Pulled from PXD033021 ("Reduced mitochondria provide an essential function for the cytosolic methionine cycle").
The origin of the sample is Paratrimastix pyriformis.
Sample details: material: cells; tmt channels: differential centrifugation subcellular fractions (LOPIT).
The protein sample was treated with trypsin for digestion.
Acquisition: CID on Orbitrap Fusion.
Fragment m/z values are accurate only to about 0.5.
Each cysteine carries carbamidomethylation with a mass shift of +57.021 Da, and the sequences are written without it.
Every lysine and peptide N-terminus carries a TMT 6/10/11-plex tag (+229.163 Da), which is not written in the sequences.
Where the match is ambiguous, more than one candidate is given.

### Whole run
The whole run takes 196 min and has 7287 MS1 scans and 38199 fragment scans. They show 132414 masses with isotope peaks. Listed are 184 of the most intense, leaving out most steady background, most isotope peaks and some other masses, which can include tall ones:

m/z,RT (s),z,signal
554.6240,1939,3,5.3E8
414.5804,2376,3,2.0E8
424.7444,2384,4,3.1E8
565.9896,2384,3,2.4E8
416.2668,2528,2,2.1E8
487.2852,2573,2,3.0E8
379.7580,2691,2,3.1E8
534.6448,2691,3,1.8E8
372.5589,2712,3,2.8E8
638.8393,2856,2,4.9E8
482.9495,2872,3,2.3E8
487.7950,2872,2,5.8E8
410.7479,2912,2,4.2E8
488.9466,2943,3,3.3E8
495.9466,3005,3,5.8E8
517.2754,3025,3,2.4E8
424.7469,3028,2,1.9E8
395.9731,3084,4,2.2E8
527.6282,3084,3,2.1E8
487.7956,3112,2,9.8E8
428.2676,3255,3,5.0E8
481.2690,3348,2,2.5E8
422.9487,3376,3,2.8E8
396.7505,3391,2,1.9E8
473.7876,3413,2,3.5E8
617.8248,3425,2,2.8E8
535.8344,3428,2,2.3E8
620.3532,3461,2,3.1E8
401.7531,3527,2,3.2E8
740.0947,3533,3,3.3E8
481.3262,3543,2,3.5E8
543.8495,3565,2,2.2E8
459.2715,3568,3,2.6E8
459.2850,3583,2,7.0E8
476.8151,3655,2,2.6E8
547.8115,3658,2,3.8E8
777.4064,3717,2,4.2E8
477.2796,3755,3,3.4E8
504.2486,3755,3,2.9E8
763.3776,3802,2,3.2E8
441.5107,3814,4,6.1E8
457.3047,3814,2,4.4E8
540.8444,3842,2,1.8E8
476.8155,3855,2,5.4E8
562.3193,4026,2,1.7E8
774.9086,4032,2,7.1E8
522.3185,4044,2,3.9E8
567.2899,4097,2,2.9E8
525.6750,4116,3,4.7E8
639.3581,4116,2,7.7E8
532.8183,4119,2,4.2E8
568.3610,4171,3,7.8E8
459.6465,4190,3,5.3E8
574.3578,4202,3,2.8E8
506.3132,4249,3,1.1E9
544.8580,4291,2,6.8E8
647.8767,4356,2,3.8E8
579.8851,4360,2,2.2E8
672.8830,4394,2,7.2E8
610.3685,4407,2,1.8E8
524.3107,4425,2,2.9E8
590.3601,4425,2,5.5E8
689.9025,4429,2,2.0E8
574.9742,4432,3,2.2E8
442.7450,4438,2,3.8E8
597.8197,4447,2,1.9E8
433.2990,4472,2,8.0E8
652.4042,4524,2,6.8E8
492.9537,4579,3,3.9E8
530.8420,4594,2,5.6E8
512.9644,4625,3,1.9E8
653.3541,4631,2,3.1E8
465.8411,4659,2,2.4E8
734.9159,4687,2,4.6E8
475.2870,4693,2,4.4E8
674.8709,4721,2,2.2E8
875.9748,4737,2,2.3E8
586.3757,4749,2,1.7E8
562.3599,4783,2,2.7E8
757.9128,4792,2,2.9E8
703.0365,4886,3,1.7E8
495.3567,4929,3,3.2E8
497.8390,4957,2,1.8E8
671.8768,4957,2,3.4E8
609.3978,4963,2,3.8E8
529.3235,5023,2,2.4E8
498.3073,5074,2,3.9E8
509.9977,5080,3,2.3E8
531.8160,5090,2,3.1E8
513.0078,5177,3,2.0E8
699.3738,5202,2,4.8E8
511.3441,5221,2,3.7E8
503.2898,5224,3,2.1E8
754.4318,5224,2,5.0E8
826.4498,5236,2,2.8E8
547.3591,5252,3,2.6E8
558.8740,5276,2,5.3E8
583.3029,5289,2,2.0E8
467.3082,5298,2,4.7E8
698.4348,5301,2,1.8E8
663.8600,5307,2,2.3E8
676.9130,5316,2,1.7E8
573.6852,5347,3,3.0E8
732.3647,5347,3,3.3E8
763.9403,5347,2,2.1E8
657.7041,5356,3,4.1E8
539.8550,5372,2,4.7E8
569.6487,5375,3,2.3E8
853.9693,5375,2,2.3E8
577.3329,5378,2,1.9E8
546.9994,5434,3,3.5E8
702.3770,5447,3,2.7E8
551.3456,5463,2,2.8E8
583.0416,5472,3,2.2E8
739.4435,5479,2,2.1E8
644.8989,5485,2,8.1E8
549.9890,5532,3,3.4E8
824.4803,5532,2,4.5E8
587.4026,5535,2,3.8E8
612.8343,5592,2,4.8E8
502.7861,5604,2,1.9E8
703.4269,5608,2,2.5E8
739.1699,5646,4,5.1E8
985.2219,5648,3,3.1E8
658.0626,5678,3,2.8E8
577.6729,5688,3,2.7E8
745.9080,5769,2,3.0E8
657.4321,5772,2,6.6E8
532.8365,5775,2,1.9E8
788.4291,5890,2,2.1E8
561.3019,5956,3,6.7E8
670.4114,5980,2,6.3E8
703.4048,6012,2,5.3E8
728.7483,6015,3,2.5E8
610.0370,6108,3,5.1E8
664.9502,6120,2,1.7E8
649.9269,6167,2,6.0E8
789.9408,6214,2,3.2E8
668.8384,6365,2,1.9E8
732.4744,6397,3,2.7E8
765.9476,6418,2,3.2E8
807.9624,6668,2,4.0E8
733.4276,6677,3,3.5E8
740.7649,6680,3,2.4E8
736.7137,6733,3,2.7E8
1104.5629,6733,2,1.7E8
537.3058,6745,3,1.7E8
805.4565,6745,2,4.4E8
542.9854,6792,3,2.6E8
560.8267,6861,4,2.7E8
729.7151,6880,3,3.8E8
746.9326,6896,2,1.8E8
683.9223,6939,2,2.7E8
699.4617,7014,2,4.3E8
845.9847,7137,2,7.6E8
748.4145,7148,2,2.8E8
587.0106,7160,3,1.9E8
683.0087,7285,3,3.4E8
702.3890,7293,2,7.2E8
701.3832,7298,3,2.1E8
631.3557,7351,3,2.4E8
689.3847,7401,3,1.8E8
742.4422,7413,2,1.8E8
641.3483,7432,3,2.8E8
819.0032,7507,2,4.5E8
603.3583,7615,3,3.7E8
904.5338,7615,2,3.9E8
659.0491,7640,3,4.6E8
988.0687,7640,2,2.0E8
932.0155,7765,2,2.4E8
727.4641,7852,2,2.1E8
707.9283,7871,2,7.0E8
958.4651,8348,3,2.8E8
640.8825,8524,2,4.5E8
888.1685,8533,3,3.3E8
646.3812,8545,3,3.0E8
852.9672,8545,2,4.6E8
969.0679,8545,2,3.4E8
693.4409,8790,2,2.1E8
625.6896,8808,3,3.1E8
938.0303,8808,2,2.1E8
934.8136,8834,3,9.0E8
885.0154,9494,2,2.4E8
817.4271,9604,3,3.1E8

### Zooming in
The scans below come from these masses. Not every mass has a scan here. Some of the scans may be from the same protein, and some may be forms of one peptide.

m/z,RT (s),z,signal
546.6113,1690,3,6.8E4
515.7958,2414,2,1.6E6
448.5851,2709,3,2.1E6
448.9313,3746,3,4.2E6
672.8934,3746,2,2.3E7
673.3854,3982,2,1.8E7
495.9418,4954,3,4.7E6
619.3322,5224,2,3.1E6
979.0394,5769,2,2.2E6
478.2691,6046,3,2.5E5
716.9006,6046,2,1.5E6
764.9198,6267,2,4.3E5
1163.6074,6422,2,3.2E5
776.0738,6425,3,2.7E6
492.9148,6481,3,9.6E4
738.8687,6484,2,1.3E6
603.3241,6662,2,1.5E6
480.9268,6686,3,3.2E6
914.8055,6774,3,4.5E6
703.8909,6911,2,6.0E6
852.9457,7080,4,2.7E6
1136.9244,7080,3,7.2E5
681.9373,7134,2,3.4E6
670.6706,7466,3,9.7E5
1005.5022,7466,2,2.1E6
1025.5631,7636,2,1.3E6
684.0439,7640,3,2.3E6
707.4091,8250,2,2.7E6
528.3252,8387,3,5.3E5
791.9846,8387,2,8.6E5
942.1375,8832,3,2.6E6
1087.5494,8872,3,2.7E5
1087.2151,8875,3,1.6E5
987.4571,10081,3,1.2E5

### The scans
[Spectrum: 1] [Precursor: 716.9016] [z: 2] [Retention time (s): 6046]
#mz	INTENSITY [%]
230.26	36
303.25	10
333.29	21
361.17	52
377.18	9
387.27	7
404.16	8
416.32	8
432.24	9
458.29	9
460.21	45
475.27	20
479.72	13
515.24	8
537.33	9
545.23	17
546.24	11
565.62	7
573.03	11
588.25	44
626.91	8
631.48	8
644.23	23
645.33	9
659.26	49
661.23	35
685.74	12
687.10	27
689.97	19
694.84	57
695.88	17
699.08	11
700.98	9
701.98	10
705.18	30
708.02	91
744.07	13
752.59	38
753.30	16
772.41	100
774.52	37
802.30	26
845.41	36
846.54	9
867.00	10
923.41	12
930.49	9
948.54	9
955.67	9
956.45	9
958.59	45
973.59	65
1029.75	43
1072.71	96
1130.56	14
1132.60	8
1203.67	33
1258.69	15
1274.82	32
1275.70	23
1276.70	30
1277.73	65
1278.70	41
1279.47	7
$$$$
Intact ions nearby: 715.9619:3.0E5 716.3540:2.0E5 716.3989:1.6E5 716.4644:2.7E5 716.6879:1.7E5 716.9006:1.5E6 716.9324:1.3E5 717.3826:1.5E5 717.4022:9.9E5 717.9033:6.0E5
Labelled peaks: 303.25 [y2], 333.29 [a1], 361.17 [b1], 387.27 [y3-NH3], 404.16 [y3], 432.24 [a2], 458.29 [y4-NH3], 460.21 [b2], 475.27 [y4], 588.25 [b3], 631.48 [a4], 644.23 [y5-NH3], 645.33 [y5-NH3 isotope], 659.26 [b4], 661.23 [y5], 708.02 [p-H2O(2+)], 772.41 [b5], 774.52 [y6], 845.41 [y7], 846.54 [y7 isotope], 930.49 [a6], 958.59 [b6], 973.59 [y8], 1029.75 [b7], 1072.71 [y9], 1130.56 [b8], 1258.69 [b9]
Sequences that fit:
1) MVQALWATQR (0.99)

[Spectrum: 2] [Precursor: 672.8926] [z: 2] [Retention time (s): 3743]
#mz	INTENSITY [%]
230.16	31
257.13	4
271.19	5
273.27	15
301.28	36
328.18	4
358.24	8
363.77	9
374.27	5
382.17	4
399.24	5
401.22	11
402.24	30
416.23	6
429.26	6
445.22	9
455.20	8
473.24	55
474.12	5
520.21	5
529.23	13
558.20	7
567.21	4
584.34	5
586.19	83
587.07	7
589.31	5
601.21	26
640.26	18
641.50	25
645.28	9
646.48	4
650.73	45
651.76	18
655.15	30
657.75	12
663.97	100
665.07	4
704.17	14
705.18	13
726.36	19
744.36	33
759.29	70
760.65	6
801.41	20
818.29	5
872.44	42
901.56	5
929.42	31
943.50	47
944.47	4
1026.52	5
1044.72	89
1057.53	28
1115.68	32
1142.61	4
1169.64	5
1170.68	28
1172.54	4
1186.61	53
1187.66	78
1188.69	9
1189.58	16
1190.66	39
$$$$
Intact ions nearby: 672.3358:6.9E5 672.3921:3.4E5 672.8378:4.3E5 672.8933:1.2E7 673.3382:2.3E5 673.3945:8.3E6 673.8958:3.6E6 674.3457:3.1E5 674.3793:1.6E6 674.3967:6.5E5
Labelled peaks: 271.19 [y2-NH3], 273.27 [a1], 301.28 [y5(2+) or b1], 374.27 [a2], 399.24 [y3-NH3], 402.24 [b2], 416.23 [y3], 445.22 [a3], 455.20 [b3-H2O], 473.24 [b3], 474.12 [b3 isotope], 584.34 [y5-NH3], 586.19 [b4], 587.07 [b4 isotope], 601.21 [y5], 663.97 [p-H2O(2+)], 726.36 [b6-H2O], 744.36 [b6], 759.29 [y7], 801.41 [b7], 872.44 [y8], 901.56 [a8], 929.42 [b8], 943.50 [y9], 944.47 [y9 isotope], 1026.52 [y10-H2O], 1044.72 [y10], 1057.53 [b9], 1142.61 [a10], 1170.68 [b10]
Sequences that fit:
1) ATALSAGQQLR (0.99)

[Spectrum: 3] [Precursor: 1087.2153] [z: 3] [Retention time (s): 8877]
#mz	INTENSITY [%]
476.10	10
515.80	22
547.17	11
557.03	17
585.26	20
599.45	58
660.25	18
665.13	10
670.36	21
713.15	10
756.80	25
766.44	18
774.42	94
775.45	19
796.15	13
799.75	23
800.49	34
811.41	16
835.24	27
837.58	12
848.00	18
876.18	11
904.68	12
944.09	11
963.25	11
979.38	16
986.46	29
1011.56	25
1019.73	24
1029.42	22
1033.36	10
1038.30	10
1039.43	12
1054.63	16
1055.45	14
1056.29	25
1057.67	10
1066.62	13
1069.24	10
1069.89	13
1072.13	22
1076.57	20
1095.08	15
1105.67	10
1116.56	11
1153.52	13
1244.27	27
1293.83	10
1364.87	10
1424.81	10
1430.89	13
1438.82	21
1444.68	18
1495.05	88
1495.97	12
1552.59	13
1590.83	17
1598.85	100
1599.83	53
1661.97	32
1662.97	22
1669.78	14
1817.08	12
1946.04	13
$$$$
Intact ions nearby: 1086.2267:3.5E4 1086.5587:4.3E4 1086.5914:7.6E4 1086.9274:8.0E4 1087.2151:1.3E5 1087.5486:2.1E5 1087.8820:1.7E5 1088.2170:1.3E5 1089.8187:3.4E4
Labelled peaks: 547.17 [b3], 660.25 [b4], 774.42 [b5], 775.45 [b5 isotope], 799.75 [y13(2+)], 835.24 [y14(2+)], 986.46 [y8], 1011.56 [b8-H2O], 1029.42 [b8], 1364.87 [b22(2+)], 1495.05 [b24(2+)], 1590.83 [b12], 1598.85 [y13], 1599.83 [y13 isotope], 1661.97 [b13], 1662.97 [b13 isotope], 1669.78 [y14], 1946.04 [y16]
Sequences that fit:
1) FVALNPGTWVEFAPEEQETESHFIPR (0.99)

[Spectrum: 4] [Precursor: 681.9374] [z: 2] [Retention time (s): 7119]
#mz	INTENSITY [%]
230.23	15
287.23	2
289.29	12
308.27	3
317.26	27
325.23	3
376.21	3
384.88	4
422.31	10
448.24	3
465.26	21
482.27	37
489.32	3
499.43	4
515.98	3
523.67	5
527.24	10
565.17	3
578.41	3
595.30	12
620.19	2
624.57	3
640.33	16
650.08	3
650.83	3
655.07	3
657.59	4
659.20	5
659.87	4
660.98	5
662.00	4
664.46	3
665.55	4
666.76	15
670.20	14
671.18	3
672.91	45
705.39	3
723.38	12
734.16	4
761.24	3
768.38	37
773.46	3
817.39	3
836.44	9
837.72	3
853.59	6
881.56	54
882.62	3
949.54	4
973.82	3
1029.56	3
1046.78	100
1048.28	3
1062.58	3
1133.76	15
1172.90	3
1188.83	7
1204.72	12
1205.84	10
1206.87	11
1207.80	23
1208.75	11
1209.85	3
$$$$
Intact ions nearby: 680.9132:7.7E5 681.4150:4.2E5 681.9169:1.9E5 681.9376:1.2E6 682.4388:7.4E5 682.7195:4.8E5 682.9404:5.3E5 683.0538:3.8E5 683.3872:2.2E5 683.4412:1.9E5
Labelled peaks: 317.26 [b1], 465.26 [y4-NH3], 482.27 [y4], 527.24 [b3], 595.30 [y5], 640.33 [b4], 672.91 [p-H2O(2+)], 705.39 [y6-H2O], 723.38 [y6], 768.38 [b5], 836.44 [y7], 881.56 [b6], 882.62 [b6 isotope], 949.54 [y8], 1029.56 [y9-NH3], 1046.78 [y9], 1188.83 [b9]
Sequences that fit:
1) SPLIQLPPLR (0.99)

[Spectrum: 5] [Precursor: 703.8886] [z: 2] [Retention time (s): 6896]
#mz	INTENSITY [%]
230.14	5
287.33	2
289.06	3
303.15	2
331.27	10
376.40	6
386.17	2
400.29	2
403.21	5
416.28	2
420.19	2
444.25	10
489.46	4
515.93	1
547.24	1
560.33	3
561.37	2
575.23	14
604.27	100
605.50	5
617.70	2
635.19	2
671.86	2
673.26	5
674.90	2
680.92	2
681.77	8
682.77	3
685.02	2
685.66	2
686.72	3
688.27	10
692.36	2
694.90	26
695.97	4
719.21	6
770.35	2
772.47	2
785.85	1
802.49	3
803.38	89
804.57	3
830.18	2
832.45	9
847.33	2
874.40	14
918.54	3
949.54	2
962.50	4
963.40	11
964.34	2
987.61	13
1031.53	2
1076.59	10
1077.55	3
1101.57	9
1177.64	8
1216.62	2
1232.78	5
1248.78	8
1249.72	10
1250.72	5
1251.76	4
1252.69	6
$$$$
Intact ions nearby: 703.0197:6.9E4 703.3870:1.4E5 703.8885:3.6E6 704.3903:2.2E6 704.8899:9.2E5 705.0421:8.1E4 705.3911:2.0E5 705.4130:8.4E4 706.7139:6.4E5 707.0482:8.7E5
Labelled peaks: 289.06 [y2-NH3], 303.15 [a1], 331.27 [b1], 403.21 [y3-NH3], 416.28 [a2], 420.19 [y3], 444.25 [b2], 575.23 [b3], 604.27 [y5], 688.27 [b4], 694.90 [p-H2O(2+)], 719.21 [y6], 803.38 [b5], 804.57 [b5 isotope], 832.45 [y7], 874.40 [b6], 963.40 [y8], 964.34 [y8 isotope], 987.61 [b7], 1076.59 [y9], 1077.55 [y9 isotope], 1101.57 [b8], 1232.78 [b9]
Sequences that fit:
1) TLMLDAINMR (0.99)

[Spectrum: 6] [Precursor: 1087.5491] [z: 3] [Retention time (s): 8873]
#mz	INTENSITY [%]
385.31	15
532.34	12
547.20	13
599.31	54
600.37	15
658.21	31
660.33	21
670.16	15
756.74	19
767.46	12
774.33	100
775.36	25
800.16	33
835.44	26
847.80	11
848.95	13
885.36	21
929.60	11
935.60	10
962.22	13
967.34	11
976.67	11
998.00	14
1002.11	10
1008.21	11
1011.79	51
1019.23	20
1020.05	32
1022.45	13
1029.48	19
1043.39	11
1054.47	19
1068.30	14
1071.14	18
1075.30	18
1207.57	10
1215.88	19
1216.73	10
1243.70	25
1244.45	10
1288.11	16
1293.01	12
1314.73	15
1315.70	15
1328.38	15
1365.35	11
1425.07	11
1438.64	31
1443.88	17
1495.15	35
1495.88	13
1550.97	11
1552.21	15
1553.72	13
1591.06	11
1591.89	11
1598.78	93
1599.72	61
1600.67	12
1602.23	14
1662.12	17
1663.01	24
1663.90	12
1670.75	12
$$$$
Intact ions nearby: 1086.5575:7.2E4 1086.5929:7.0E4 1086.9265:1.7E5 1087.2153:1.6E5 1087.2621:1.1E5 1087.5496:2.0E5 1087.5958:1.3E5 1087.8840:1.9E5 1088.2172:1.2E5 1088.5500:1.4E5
Labelled peaks: 385.31 [y3], 532.34 [y4], 658.21 [b10(2+)], 660.33 [b4], 774.33 [b5], 775.36 [b5 isotope], 800.16 [y13(2+)], 835.44 [y14(2+)], 885.36 [y7], 935.60 [b15-H2O(2+)], 962.22 [y25(3+)], 1011.79 [b8-H2O], 1029.48 [b8], 1215.88 [b9], 1216.73 [b9 isotope], 1243.70 [y10 or y21(2+)], 1314.73 [b10], 1315.70 [b10 isotope], 1438.64 [b23(2+)], 1443.88 [b11], 1495.15 [b24(2+)], 1591.06 [b12], 1591.89 [b12 isotope], 1598.78 [y13], 1599.72 [y13 isotope], 1662.12 [b13]
Sequences that fit:
1) FVALNPGTWVEFAPEEQETESHFIPR isolated at M+1 (0.95)

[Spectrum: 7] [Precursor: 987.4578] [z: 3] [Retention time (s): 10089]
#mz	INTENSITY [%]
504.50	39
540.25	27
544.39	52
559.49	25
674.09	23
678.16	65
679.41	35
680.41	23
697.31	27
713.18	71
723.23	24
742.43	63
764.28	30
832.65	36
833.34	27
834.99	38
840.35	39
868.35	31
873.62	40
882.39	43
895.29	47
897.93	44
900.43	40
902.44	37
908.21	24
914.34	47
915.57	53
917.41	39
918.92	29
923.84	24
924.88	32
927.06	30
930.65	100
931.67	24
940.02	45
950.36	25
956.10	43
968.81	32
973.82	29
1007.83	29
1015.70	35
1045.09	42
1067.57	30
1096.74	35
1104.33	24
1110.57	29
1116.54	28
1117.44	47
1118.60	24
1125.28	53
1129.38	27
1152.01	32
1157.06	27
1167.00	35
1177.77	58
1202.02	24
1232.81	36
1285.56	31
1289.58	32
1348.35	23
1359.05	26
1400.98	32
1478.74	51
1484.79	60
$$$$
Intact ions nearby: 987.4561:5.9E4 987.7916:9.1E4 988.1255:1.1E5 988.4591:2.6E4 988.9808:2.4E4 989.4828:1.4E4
Labelled peaks: 544.39 [b4], 742.43 [b12(2+)], 832.65 [b14-H2O(2+)], 873.62 [y8], 930.65 [y9], 931.67 [y9 isotope], 1116.54 [y10]
Sequences that fit:
1) SGGISCDTANYQPTYWGCPWLAGGL (0.90)

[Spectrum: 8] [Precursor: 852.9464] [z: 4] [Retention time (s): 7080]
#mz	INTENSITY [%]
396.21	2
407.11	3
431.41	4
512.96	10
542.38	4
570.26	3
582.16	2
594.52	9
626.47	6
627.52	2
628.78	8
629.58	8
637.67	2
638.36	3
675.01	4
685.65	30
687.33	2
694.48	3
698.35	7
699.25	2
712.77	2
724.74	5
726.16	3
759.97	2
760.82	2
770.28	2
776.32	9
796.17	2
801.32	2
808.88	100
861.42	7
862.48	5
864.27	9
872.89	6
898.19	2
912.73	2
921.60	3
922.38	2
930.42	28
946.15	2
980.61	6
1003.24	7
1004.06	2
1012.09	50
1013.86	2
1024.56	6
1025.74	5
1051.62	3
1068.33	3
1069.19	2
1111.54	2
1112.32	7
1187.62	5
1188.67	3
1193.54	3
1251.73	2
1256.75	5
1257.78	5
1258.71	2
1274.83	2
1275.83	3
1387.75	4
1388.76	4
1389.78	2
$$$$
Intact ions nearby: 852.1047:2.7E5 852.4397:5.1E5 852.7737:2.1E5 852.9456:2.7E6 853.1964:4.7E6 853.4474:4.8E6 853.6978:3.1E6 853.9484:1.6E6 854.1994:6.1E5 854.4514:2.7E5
Labelled peaks: 512.96 [b6(2+)], 570.26 [b3], 594.52 [b7(2+)], 626.47 [y12(2+)], 628.78 [b8-H2O(2+)], 698.35 [b4], 699.25 [b4 isotope], 759.97 [y15(2+)], 776.32 [b10(2+) or b18(3+)], 808.88 [y16(2+)], 861.42 [b5], 930.42 [y18(2+)], 1024.56 [b6], 1025.74 [b6 isotope], 1111.54 [y21(2+)], 1187.62 [b7], 1188.67 [b7 isotope], 1387.75 [b9]
Sequences that fit:
1) QLVQYYYSIYDQPAPVPAPGQPTPPHPR (0.99)

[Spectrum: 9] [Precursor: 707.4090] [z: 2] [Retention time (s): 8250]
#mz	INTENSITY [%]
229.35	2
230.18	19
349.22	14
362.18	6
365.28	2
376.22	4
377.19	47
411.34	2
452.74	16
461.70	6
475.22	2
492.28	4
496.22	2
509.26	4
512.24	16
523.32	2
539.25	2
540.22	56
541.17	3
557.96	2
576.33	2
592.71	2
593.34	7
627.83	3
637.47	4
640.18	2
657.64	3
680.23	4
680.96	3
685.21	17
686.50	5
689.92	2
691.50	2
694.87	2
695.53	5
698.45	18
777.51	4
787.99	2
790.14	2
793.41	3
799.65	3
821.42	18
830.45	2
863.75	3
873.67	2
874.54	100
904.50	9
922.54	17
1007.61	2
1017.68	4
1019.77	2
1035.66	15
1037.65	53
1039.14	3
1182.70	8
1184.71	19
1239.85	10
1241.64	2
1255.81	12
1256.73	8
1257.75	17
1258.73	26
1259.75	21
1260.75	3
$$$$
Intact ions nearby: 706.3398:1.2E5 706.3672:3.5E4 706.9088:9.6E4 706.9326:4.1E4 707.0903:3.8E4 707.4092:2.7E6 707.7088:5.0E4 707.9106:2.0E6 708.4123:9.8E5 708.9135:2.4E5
Labelled peaks: 349.22 [a1], 362.18 [y3-NH3], 377.19 [b1], 475.22 [y4-NH3], 492.28 [y4], 512.24 [a2], 523.32 [b2-NH3], 540.22 [b2], 541.17 [b2 isotope], 576.33 [y5-NH3], 593.34 [y5], 637.47 [b3], 698.45 [p-H2O(2+)], 777.51 [y7], 793.41 [a5], 821.42 [b5], 874.54 [y8], 904.50 [b6-H2O], 922.54 [b6], 1017.68 [b7-H2O], 1035.66 [b7], 1037.65 [y9], 1182.70 [b8], 1239.85 [b9]
Sequences that fit:
1) FYPAITLFGR (0.99)

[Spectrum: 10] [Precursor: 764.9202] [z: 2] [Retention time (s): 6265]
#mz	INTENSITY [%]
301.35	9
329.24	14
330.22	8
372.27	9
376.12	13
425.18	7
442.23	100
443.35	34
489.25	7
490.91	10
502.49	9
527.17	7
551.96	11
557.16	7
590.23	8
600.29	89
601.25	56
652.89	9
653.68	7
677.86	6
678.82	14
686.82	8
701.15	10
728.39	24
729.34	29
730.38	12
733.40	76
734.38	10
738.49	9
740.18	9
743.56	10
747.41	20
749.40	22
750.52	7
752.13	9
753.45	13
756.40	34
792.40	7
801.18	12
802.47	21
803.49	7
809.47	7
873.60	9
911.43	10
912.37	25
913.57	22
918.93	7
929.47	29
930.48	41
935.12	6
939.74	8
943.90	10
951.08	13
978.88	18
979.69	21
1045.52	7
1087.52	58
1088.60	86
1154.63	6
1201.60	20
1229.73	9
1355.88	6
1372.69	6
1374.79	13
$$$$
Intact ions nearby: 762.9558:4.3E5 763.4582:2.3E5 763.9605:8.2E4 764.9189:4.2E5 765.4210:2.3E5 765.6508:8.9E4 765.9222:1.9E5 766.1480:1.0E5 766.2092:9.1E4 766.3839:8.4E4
Labelled peaks: 329.24 [y3], 372.27 [b2], 425.18 [y4-NH3], 442.23 [y4], 443.35 [y4 isotope], 557.16 [y5], 600.29 [b4], 728.39 [b5], 911.43 [y8-H2O], 929.47 [y8], 1087.52 [b8]
Sequences that fit:
1) AALDQPFDIPGR (0.99)

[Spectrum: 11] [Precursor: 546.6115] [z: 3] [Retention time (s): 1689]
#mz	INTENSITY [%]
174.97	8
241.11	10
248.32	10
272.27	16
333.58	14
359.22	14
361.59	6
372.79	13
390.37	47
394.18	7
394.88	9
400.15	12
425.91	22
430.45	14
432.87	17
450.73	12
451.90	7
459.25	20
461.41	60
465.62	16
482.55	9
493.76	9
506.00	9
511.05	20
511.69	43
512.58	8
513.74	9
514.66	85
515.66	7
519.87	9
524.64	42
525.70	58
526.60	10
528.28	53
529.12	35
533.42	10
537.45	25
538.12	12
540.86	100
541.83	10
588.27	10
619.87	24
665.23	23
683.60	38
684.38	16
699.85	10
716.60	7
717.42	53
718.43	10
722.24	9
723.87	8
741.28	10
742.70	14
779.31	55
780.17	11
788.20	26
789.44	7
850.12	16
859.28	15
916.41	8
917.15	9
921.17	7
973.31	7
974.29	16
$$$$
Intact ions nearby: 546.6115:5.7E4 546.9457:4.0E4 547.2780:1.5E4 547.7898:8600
Labelled peaks: 174.97 [y1], 272.27 [y2], 361.59 [y6(2+)], 390.37 [y7(2+)], 394.18 [y11(3+)], 400.15 [y3], 425.91 [y8(2+)], 430.45 [b7(2+)], 459.25 [b3], 461.41 [y9(2+)], 525.70 [y10(2+)], 528.28 [y4], 540.86 [p-H2O(3+)], 588.27 [b4], 619.87 [b11(2+)], 665.23 [y5], 683.60 [b12(2+)], 717.42 [b5], 718.43 [b5 isotope], 722.24 [y6], 779.31 [y7], 780.17 [y7 isotope], 788.20 [b6], 859.28 [b7], 916.41 [b8], 921.17 [y9], 973.31 [b9]
Sequences that fit:
1) TGAEEAAGGHQQPR (0.99)

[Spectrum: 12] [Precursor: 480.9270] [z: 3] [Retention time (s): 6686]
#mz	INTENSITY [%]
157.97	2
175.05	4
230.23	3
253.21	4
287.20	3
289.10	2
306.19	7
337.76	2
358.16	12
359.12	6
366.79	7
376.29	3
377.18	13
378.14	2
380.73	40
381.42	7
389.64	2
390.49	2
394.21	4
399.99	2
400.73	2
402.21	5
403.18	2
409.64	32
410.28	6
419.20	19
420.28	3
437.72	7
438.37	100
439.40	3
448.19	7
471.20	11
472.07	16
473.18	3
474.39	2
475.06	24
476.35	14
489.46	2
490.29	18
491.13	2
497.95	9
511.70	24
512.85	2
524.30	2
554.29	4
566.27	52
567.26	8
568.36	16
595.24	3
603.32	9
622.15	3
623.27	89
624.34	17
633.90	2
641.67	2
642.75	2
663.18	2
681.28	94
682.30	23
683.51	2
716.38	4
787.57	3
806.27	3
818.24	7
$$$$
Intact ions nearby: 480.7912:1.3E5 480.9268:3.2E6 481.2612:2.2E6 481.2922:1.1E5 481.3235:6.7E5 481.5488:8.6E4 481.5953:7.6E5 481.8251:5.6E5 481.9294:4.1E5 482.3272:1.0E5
Labelled peaks: 175.05 [y1], 289.10 [y2-NH3], 306.19 [y2], 377.18 [b1], 378.14 [b1 isotope], 380.73 [b4(2+)], 402.21 [y3-NH3], 403.18 [y3-NH3 isotope], 409.64 [y6(2+)], 419.20 [y3], 420.28 [y3 isotope], 438.37 [b5(2+)], 448.19 [a2], 475.06 [p-H2O(3+)], 476.35 [b2], 511.70 [b6(2+)], 566.27 [y4], 567.26 [y4 isotope], 568.36 [b7(2+)], 595.24 [a3], 623.27 [b3], 624.34 [b3 isotope], 633.90 [b8(2+)], 681.28 [y5], 682.30 [y5 isotope]
Sequences that fit:
1) FVFHDFIMR (0.99)

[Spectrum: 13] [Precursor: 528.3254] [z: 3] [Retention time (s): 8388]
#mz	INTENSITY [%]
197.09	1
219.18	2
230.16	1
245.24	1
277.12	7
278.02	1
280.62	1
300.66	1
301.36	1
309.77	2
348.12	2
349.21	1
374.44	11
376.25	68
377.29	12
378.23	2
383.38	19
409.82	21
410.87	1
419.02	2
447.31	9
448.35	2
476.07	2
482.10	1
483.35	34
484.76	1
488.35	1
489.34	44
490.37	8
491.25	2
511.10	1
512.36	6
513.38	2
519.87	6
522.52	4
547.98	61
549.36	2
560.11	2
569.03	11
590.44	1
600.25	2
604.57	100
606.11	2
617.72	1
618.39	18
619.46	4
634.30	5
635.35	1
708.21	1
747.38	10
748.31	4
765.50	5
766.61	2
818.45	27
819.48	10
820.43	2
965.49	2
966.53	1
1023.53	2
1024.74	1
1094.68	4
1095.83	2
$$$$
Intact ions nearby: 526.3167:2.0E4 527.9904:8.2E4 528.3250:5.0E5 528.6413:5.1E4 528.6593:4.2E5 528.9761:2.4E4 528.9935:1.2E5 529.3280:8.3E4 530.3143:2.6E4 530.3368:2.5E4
Labelled peaks: 374.44 [b5(2+)], 376.25 [y1], 377.29 [y1 isotope], 383.38 [y4(2+)], 409.82 [b6(2+) or y5-H2O(2+)], 419.02 [y5(2+)], 483.35 [b7(2+)], 489.34 [y2], 490.37 [y2 isotope], 522.52 [p-H2O(3+)], 547.98 [b8(2+)], 604.57 [b9(2+)], 618.39 [y3], 619.46 [y3 isotope], 634.30 [b4], 635.35 [b4 isotope], 747.38 [b5], 748.31 [b5 isotope], 765.50 [y4], 766.61 [y4 isotope], 818.45 [b6], 819.48 [b6 isotope], 1094.68 [b8], 1095.83 [b8 isotope]
Sequences that fit:
1) VFSALAFEIK (0.99)

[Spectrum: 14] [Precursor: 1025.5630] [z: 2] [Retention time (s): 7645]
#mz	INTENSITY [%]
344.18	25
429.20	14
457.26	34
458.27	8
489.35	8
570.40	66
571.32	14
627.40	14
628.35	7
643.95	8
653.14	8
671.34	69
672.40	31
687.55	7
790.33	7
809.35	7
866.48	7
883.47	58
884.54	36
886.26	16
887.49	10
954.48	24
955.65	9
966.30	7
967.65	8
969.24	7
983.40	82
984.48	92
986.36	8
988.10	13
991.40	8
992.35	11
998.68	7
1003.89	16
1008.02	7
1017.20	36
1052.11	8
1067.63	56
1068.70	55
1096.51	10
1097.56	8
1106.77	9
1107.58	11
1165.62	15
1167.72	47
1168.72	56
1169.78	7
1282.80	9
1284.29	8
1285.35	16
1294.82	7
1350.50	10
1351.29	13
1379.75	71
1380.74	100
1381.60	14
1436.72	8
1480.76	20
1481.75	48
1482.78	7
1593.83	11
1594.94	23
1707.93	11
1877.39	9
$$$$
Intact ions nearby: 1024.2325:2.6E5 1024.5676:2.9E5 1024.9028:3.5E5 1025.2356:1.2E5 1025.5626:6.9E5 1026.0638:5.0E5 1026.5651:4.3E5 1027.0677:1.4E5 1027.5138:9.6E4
Labelled peaks: 344.18 [b1], 429.20 [a2], 457.26 [b2], 458.27 [b2 isotope], 570.40 [b3], 571.32 [b3 isotope], 671.34 [b4], 672.40 [b4 isotope], 866.48 [b6-NH3], 883.47 [b6], 884.54 [b6 isotope], 886.26 [y8], 954.48 [b7], 955.65 [b7 isotope], 966.30 [y9-NH3], 983.40 [y9], 1067.63 [b8], 1096.51 [y10], 1097.56 [y10 isotope], 1167.72 [y11], 1282.80 [y12], 1379.75 [y13], 1480.76 [y14], 1593.83 [y15]
Sequences that fit:
1) NLLTPDALPPPTFGPDR (0.99)

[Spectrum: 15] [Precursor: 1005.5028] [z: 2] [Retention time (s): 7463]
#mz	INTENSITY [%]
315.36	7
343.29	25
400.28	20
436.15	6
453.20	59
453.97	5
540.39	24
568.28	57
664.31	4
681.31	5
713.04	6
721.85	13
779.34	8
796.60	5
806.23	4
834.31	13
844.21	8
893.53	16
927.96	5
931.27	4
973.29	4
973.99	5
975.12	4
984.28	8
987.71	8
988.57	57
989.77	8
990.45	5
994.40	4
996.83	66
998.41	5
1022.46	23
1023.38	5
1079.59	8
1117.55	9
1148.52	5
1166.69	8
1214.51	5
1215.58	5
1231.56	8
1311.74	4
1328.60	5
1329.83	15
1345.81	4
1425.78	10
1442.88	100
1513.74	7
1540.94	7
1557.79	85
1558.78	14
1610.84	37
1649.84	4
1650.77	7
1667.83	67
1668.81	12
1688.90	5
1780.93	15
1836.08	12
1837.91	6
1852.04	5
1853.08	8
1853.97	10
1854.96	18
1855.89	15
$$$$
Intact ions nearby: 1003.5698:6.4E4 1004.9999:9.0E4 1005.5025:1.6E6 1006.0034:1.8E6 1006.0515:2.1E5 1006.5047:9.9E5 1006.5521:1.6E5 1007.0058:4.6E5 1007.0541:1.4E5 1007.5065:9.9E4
Labelled peaks: 315.36 [a1], 343.29 [b1], 400.28 [b2], 436.15 [y3-NH3], 453.20 [y3], 540.39 [a4], 568.28 [y4], 681.31 [y5], 721.85 [y12(2+)], 779.34 [b6], 806.23 [y14(2+)], 834.31 [y15(2+)], 844.21 [y6], 893.53 [b7], 931.27 [y7], 988.57 [y8], 989.77 [y8 isotope], 996.83 [p-H2O(2+)], 1022.46 [b8], 1023.38 [b8 isotope], 1079.59 [b9], 1117.55 [y9], 1148.52 [b10-H2O], 1166.69 [b10], 1214.51 [y10-NH3], 1231.56 [y10], 1311.74 [b11-H2O], 1328.60 [y11-NH3], 1329.83 [b11], 1345.81 [y11], 1425.78 [b12-NH3], 1442.88 [b12 or y12], 1513.74 [y13], 1540.94 [b13-NH3], 1557.79 [b13], 1558.78 [b13 isotope], 1610.84 [y14], 1649.84 [y15-H2O], 1650.77 [y15-NH3], 1667.83 [y15], 1668.81 [y15 isotope], 1688.90 [b14], 1836.08 [b15]
Sequences that fit:
1) LGPAPNNEGSYLDMFR (0.99)

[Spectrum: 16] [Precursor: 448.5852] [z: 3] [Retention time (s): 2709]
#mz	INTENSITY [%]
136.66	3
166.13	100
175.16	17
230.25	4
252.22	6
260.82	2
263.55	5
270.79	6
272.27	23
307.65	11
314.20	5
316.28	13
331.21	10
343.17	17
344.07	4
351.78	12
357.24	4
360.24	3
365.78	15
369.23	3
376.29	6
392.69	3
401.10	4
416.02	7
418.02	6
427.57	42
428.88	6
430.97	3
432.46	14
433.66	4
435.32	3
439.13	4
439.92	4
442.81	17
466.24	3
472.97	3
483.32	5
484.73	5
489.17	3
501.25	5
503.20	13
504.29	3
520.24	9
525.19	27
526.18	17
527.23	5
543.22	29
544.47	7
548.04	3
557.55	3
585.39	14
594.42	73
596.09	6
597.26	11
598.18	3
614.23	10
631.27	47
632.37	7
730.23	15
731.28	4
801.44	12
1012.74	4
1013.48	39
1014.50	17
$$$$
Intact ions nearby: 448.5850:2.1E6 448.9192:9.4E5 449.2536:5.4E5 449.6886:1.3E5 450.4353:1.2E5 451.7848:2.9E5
Labelled peaks: 166.13 [y2(2+)], 175.16 [y1], 272.27 [y4(2+)], 307.65 [y5(2+)], 314.20 [y2-NH3], 316.28 [b3(2+)], 331.21 [y2], 343.17 [b1], 365.78 [b4(2+)], 442.81 [p-H2O(3+)], 501.25 [y8(2+)], 503.20 [b2], 504.29 [b2 isotope], 525.19 [y4-H2O], 543.22 [y4], 585.39 [b8(2+)], 597.26 [y5-NH3], 598.18 [y5-NH3 isotope], 614.23 [y5], 631.27 [b3], 632.37 [b3 isotope], 730.23 [b4], 731.28 [b4 isotope], 801.44 [b5], 1013.48 [b7], 1014.50 [b7 isotope]
Sequences that fit:
1) LCQVAPDRR (0.99)

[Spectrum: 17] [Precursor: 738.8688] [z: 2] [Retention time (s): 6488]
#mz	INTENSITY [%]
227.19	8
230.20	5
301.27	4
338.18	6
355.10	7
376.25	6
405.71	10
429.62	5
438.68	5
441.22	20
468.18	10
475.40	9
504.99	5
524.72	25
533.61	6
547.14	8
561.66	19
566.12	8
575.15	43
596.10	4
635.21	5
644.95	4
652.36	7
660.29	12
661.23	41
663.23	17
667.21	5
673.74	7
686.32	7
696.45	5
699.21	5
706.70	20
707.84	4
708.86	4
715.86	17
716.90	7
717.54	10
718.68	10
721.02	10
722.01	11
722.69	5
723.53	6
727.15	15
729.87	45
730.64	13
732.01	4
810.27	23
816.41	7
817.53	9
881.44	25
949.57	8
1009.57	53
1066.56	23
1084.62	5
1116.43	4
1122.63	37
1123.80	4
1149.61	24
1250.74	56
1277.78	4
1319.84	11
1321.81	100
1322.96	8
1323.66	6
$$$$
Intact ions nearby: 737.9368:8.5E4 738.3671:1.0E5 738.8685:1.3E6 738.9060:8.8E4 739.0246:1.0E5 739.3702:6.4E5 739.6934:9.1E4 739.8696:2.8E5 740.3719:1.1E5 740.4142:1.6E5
Labelled peaks: 227.19 [y2], 338.18 [y3-NH3], 355.10 [y3], 468.18 [y4], 663.23 [b4], 667.21 [y6], 729.87 [p-H2O(2+)], 810.27 [b5], 881.44 [b6], 1009.57 [b7], 1116.43 [y10], 1122.63 [b8], 1123.80 [b8 isotope], 1250.74 [b9], 1321.81 [b10], 1322.96 [b10 isotope]
Sequences that fit:
1) MGNMFAQLQAH (0.99)

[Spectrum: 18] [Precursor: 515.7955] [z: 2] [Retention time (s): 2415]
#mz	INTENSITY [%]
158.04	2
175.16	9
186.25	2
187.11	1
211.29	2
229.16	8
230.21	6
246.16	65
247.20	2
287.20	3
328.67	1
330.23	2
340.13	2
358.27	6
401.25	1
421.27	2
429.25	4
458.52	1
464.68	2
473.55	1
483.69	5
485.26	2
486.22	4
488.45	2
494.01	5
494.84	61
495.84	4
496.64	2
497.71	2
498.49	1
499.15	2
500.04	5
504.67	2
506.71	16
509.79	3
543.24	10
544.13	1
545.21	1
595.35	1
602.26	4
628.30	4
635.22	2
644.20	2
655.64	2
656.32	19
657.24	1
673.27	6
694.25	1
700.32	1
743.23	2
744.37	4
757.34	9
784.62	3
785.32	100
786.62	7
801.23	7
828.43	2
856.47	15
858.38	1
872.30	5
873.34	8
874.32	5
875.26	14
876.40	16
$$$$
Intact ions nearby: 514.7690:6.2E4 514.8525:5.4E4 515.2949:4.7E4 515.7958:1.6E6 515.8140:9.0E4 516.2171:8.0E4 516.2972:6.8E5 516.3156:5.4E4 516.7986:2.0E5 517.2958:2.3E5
Labelled peaks: 158.04 [y1-NH3], 175.16 [y1], 229.16 [y2-NH3], 246.16 [y2], 287.20 [b1], 330.23 [a2], 340.13 [b2-H2O], 358.27 [b2], 429.25 [b3], 486.22 [b4], 506.71 [p-H2O(2+)], 543.24 [b5], 544.13 [b5 isotope], 602.26 [y6], 656.32 [b6], 657.24 [b6 isotope], 673.27 [y7], 744.37 [y8], 757.34 [a7], 785.32 [b7], 856.47 [b8]
Sequences that fit:
1) GAAGGLEAR (0.99)

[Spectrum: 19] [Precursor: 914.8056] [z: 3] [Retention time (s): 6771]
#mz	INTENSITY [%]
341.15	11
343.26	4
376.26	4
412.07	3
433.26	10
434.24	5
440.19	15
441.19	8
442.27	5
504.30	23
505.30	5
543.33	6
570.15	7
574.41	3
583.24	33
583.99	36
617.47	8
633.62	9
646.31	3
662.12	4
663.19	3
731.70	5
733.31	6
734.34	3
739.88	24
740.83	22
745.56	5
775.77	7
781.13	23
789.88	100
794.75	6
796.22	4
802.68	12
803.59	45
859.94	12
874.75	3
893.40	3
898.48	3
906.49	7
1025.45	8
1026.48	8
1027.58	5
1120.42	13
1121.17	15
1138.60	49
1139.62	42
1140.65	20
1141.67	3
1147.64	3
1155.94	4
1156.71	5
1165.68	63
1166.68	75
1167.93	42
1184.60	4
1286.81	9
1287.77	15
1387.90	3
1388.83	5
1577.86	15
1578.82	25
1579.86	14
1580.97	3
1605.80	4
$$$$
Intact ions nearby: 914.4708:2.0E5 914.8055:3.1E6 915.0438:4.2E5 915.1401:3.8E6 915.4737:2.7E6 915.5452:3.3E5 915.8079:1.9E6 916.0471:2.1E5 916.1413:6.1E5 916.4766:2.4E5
Labelled peaks: 376.26 [y1], 433.26 [y2], 504.30 [y3], 505.30 [y3 isotope], 583.24 [y8(2+)], 617.47 [y4], 739.88 [b11(2+)], 789.88 [b12(2+)], 796.22 [b5], 802.68 [y12(2+)], 859.94 [y13(2+)], 1025.45 [b7], 1120.42 [b17(2+) or b8-H2O], 1138.60 [b8], 1139.62 [b8 isotope], 1147.64 [y8-H2O], 1165.68 [y8], 1577.86 [b12]
Sequences that fit:
1) VCYGSTQLPNEVPYCQIAGK (0.90)

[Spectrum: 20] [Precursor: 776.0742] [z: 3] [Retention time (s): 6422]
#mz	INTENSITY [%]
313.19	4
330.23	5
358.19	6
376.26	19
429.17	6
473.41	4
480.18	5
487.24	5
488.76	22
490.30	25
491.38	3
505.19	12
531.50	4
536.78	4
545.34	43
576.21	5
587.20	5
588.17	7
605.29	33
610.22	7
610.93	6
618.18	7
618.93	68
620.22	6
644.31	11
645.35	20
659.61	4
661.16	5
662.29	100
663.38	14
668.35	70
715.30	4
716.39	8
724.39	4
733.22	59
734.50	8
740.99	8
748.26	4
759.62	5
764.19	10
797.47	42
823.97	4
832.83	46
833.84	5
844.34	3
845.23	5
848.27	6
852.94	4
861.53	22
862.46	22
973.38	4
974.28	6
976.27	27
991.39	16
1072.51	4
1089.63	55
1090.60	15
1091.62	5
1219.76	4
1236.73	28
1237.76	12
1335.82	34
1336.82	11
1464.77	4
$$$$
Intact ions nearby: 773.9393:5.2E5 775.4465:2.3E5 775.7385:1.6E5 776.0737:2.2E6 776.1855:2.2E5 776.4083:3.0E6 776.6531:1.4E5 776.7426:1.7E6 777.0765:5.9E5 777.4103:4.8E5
Labelled peaks: 376.26 [y1], 488.76 [b6(2+)], 490.30 [y2], 491.38 [y2 isotope], 545.34 [b7(2+) or y8(2+)], 605.29 [y3], 618.93 [b8(2+)], 620.22 [b3], 644.31 [y4-H2O], 645.35 [y4-NH3], 662.29 [y4], 663.38 [y4 isotope], 668.35 [b9(2+)], 715.30 [y5-H2O], 716.39 [b4-H2O or y5-NH3], 733.22 [y5 or b10(2+)], 734.50 [b4], 823.97 [b12-H2O(2+)], 832.83 [b12(2+)], 844.34 [y6-H2O], 848.27 [b5], 861.53 [b13(2+)], 973.38 [y7-H2O], 976.27 [b15(2+) or b6], 991.39 [y7], 1089.63 [b7], 1236.73 [b8], 1335.82 [b9], 1336.82 [b9 isotope], 1464.77 [b10]
Sequences that fit:
1) YNLNNQIFVEEAGDNK (0.99)

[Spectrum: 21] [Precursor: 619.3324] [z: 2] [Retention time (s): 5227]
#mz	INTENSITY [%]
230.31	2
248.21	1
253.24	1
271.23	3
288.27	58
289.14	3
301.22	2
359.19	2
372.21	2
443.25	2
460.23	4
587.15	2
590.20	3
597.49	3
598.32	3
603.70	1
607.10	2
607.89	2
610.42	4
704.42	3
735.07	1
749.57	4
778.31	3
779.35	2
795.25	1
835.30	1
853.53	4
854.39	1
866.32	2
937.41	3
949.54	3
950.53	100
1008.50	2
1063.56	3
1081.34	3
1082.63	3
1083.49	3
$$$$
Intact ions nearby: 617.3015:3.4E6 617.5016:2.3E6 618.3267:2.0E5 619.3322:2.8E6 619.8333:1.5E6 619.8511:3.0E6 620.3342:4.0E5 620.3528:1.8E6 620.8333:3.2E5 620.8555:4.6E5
Labelled peaks: 271.23 [y2-NH3], 288.27 [y2], 301.22 [b1], 372.21 [b2], 443.25 [b3], 590.20 [b4], 610.42 [p-H2O(2+)], 704.42 [b5], 778.31 [y6-NH3], 866.32 [y7], 937.41 [y8], 950.53 [b7], 1063.56 [b8]
Sequences that fit:
1) AAAFNMDIR (0.99)

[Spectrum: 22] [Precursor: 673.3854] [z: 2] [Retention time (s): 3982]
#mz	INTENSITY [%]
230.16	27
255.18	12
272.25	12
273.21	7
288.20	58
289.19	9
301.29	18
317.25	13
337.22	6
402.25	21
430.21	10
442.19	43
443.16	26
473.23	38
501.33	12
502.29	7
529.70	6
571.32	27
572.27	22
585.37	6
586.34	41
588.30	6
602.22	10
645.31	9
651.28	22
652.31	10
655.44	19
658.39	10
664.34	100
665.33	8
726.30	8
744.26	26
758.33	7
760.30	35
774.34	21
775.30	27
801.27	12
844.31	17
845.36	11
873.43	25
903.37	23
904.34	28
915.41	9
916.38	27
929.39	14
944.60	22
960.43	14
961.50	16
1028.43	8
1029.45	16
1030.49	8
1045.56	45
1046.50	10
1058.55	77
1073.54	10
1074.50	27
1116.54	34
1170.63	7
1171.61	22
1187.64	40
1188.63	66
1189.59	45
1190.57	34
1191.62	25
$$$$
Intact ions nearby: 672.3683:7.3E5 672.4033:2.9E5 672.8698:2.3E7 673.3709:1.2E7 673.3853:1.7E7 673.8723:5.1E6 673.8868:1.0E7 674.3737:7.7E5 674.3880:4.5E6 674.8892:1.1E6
Relative to scan 2, the neutral mass is about 0.99 Da heavier. The peaks in common include scan 2's b2, b3, b4 and b8.
Labelled peaks: 288.20 [y2], 301.29 [b1], 337.22 [y6(2+)], 402.25 [b2], 473.23 [b3], 585.37 [y5-NH3], 586.34 [b4], 602.22 [y5], 655.44 [b5-H2O], 664.34 [p-H2O(2+)], 726.30 [b6-H2O], 760.30 [y7], 873.43 [y8], 929.39 [b8], 944.60 [y9], 1045.56 [y10], 1046.50 [y10 isotope], 1058.55 [b9], 1171.61 [b10]
Sequences that fit:
1) ATALSAGQQ(deam)LR (0.98)

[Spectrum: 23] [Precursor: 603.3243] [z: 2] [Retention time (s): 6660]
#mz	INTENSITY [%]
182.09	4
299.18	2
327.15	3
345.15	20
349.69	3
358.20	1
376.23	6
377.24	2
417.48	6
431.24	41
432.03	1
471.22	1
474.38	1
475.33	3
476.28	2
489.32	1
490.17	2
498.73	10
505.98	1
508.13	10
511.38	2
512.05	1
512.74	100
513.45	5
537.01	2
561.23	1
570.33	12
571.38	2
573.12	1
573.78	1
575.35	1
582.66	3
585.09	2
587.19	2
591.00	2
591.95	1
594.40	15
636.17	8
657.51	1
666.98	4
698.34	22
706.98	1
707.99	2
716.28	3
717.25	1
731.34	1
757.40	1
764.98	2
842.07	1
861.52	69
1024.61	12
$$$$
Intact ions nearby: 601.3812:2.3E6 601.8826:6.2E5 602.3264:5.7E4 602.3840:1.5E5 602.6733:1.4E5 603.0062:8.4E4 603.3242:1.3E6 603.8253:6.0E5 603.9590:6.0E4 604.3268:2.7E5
Against scan 8, the neutral mass is about 2203.12 Da lighter. The peaks in common include that scan's b3, b4, b5 and b6.
Labelled peaks: 182.09 [y1], 327.15 [y2-H2O], 345.15 [y2], 490.17 [y3-H2O], 508.13 [y3], 570.33 [b3], 571.38 [b3 isotope], 594.40 [p-H2O(2+)], 636.17 [y4], 698.34 [b4], 861.52 [b5], 1024.61 [b6]
Sequences that fit:
1) QLVQYYY (0.99)

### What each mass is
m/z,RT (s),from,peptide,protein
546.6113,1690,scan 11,TGAEEAAGGHQQPR,Uncharacterized protein (A0ABQ8UER5)
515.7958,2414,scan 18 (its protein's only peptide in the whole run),GAAGGLEAR,Cap-specific mRNA (nucleoside-2'-O-)-methyltransferase 1 (A0ABQ8UWT4) (rests on one peptide)
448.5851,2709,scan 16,LCQVAPDRR,WASH complex subunit 4 (A0ABQ8UUT7)
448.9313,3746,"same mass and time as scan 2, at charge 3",ATALSAGQQLR,Uncharacterized protein (A0ABQ8UKV5)
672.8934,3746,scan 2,ATALSAGQQLR,Uncharacterized protein (A0ABQ8UKV5)
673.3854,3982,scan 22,ATALSAGQQ(deam)LR,Uncharacterized protein (A0ABQ8UKV5)
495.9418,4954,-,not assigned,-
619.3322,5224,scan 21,AAAFNMDIR,WASH complex subunit 4 (A0ABQ8UUT7)
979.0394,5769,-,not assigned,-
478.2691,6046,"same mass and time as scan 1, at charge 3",MVQALWATQR,WASH complex subunit 4 (A0ABQ8UUT7)
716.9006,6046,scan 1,MVQALWATQR,WASH complex subunit 4 (A0ABQ8UUT7)
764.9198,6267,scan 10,AALDQPFDIPGR,WASH complex subunit 4 (A0ABQ8UUT7)
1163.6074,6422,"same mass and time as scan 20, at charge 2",YNLNNQIFVEEAGDNK,WASH complex subunit 4 (A0ABQ8UUT7)
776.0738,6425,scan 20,YNLNNQIFVEEAGDNK,WASH complex subunit 4 (A0ABQ8UUT7)
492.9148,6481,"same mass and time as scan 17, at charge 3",MGNMFAQLQAH,WASH complex subunit 4 (A0ABQ8UUT7)
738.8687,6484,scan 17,MGNMFAQLQAH,WASH complex subunit 4 (A0ABQ8UUT7)
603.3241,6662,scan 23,QLVQYYY,NTF2-related export protein (A0ABQ8UG37)
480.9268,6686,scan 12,FVFHDFIMR,Uncharacterized protein (A0ABQ8UPM6)
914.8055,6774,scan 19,VCYGSTQLPNEVPYCQIAGK,Uncharacterized protein (A0ABQ8UPM6)
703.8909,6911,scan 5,TLMLDAINMR,Uncharacterized protein (A0ABQ8UPM6)
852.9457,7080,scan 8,QLVQYYYSIYDQPAPVPAPGQPTPPHPR,NTF2-related export protein (A0ABQ8UG37)
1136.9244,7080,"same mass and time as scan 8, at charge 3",QLVQYYYSIYDQPAPVPAPGQPTPPHPR,NTF2-related export protein (A0ABQ8UG37)
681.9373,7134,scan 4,SPLIQLPPLR,WASH complex subunit 4 (A0ABQ8UUT7)
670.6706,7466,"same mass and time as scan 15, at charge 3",LGPAPNNEGSYLDMFR,WASH complex subunit 4 (A0ABQ8UUT7)
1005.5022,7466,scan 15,LGPAPNNEGSYLDMFR,WASH complex subunit 4 (A0ABQ8UUT7)
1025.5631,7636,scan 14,NLLTPDALPPPTFGPDR,WASH complex subunit 4 (A0ABQ8UUT7)
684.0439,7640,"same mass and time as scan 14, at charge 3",NLLTPDALPPPTFGPDR,WASH complex subunit 4 (A0ABQ8UUT7)
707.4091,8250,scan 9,FYPAITLFGR,WASH complex subunit 4 (A0ABQ8UUT7)
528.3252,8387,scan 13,VFSALAFEIK,WASH complex subunit 4 (A0ABQ8UUT7)
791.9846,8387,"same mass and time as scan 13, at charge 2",VFSALAFEIK,WASH complex subunit 4 (A0ABQ8UUT7)
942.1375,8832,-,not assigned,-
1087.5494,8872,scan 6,FVALNPGTWVEFAPEEQETESHFIPR isolated at M+1,Uncharacterized protein (A0ABQ8UER5)
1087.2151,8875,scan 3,FVALNPGTWVEFAPEEQETESHFIPR,Uncharacterized protein (A0ABQ8UER5)
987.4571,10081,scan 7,SGGISCDTANYQPTYWGCPWLAGGL,Uncharacterized protein (A0ABQ8UKV5)

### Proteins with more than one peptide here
- Scans 1, 4, 9, 10, 13, 14, 15, 16, 17, 20 and 21: 11 peptides of WASH complex subunit 4 (PAPYR_618, A0ABQ8UUT7). These scans cover residues 87-96, 106-115, 278-289, 342-360, 523-533, 699-725, 806-821, 897-905 and 907-922 of its 1177 residues.
- Scans 2, 7 and 22: 2 peptides of Uncharacterized protein (PAPYR_4244, A0ABQ8UKV5). These scans cover residues 189-213 and 262-272 of its 552 residues.
- Scans 3, 6 and 11: 2 peptides of Uncharacterized protein (PAPYR_6587, A0ABQ8UER5). These scans cover residues 12-37 and 689-702 of its 835 residues.
- Scans 5, 12 and 19: 3 peptides of Uncharacterized protein (PAPYR_4412, A0ABQ8UPM6). These scans cover residues 143-151, 386-395 and 488-507 of its 542 residues.
- Scans 8 and 23: 2 peptides of NTF2-related export protein (PAPYR_9202, A0ABQ8UG37). These scans cover residues 11-38 of its 137 residues.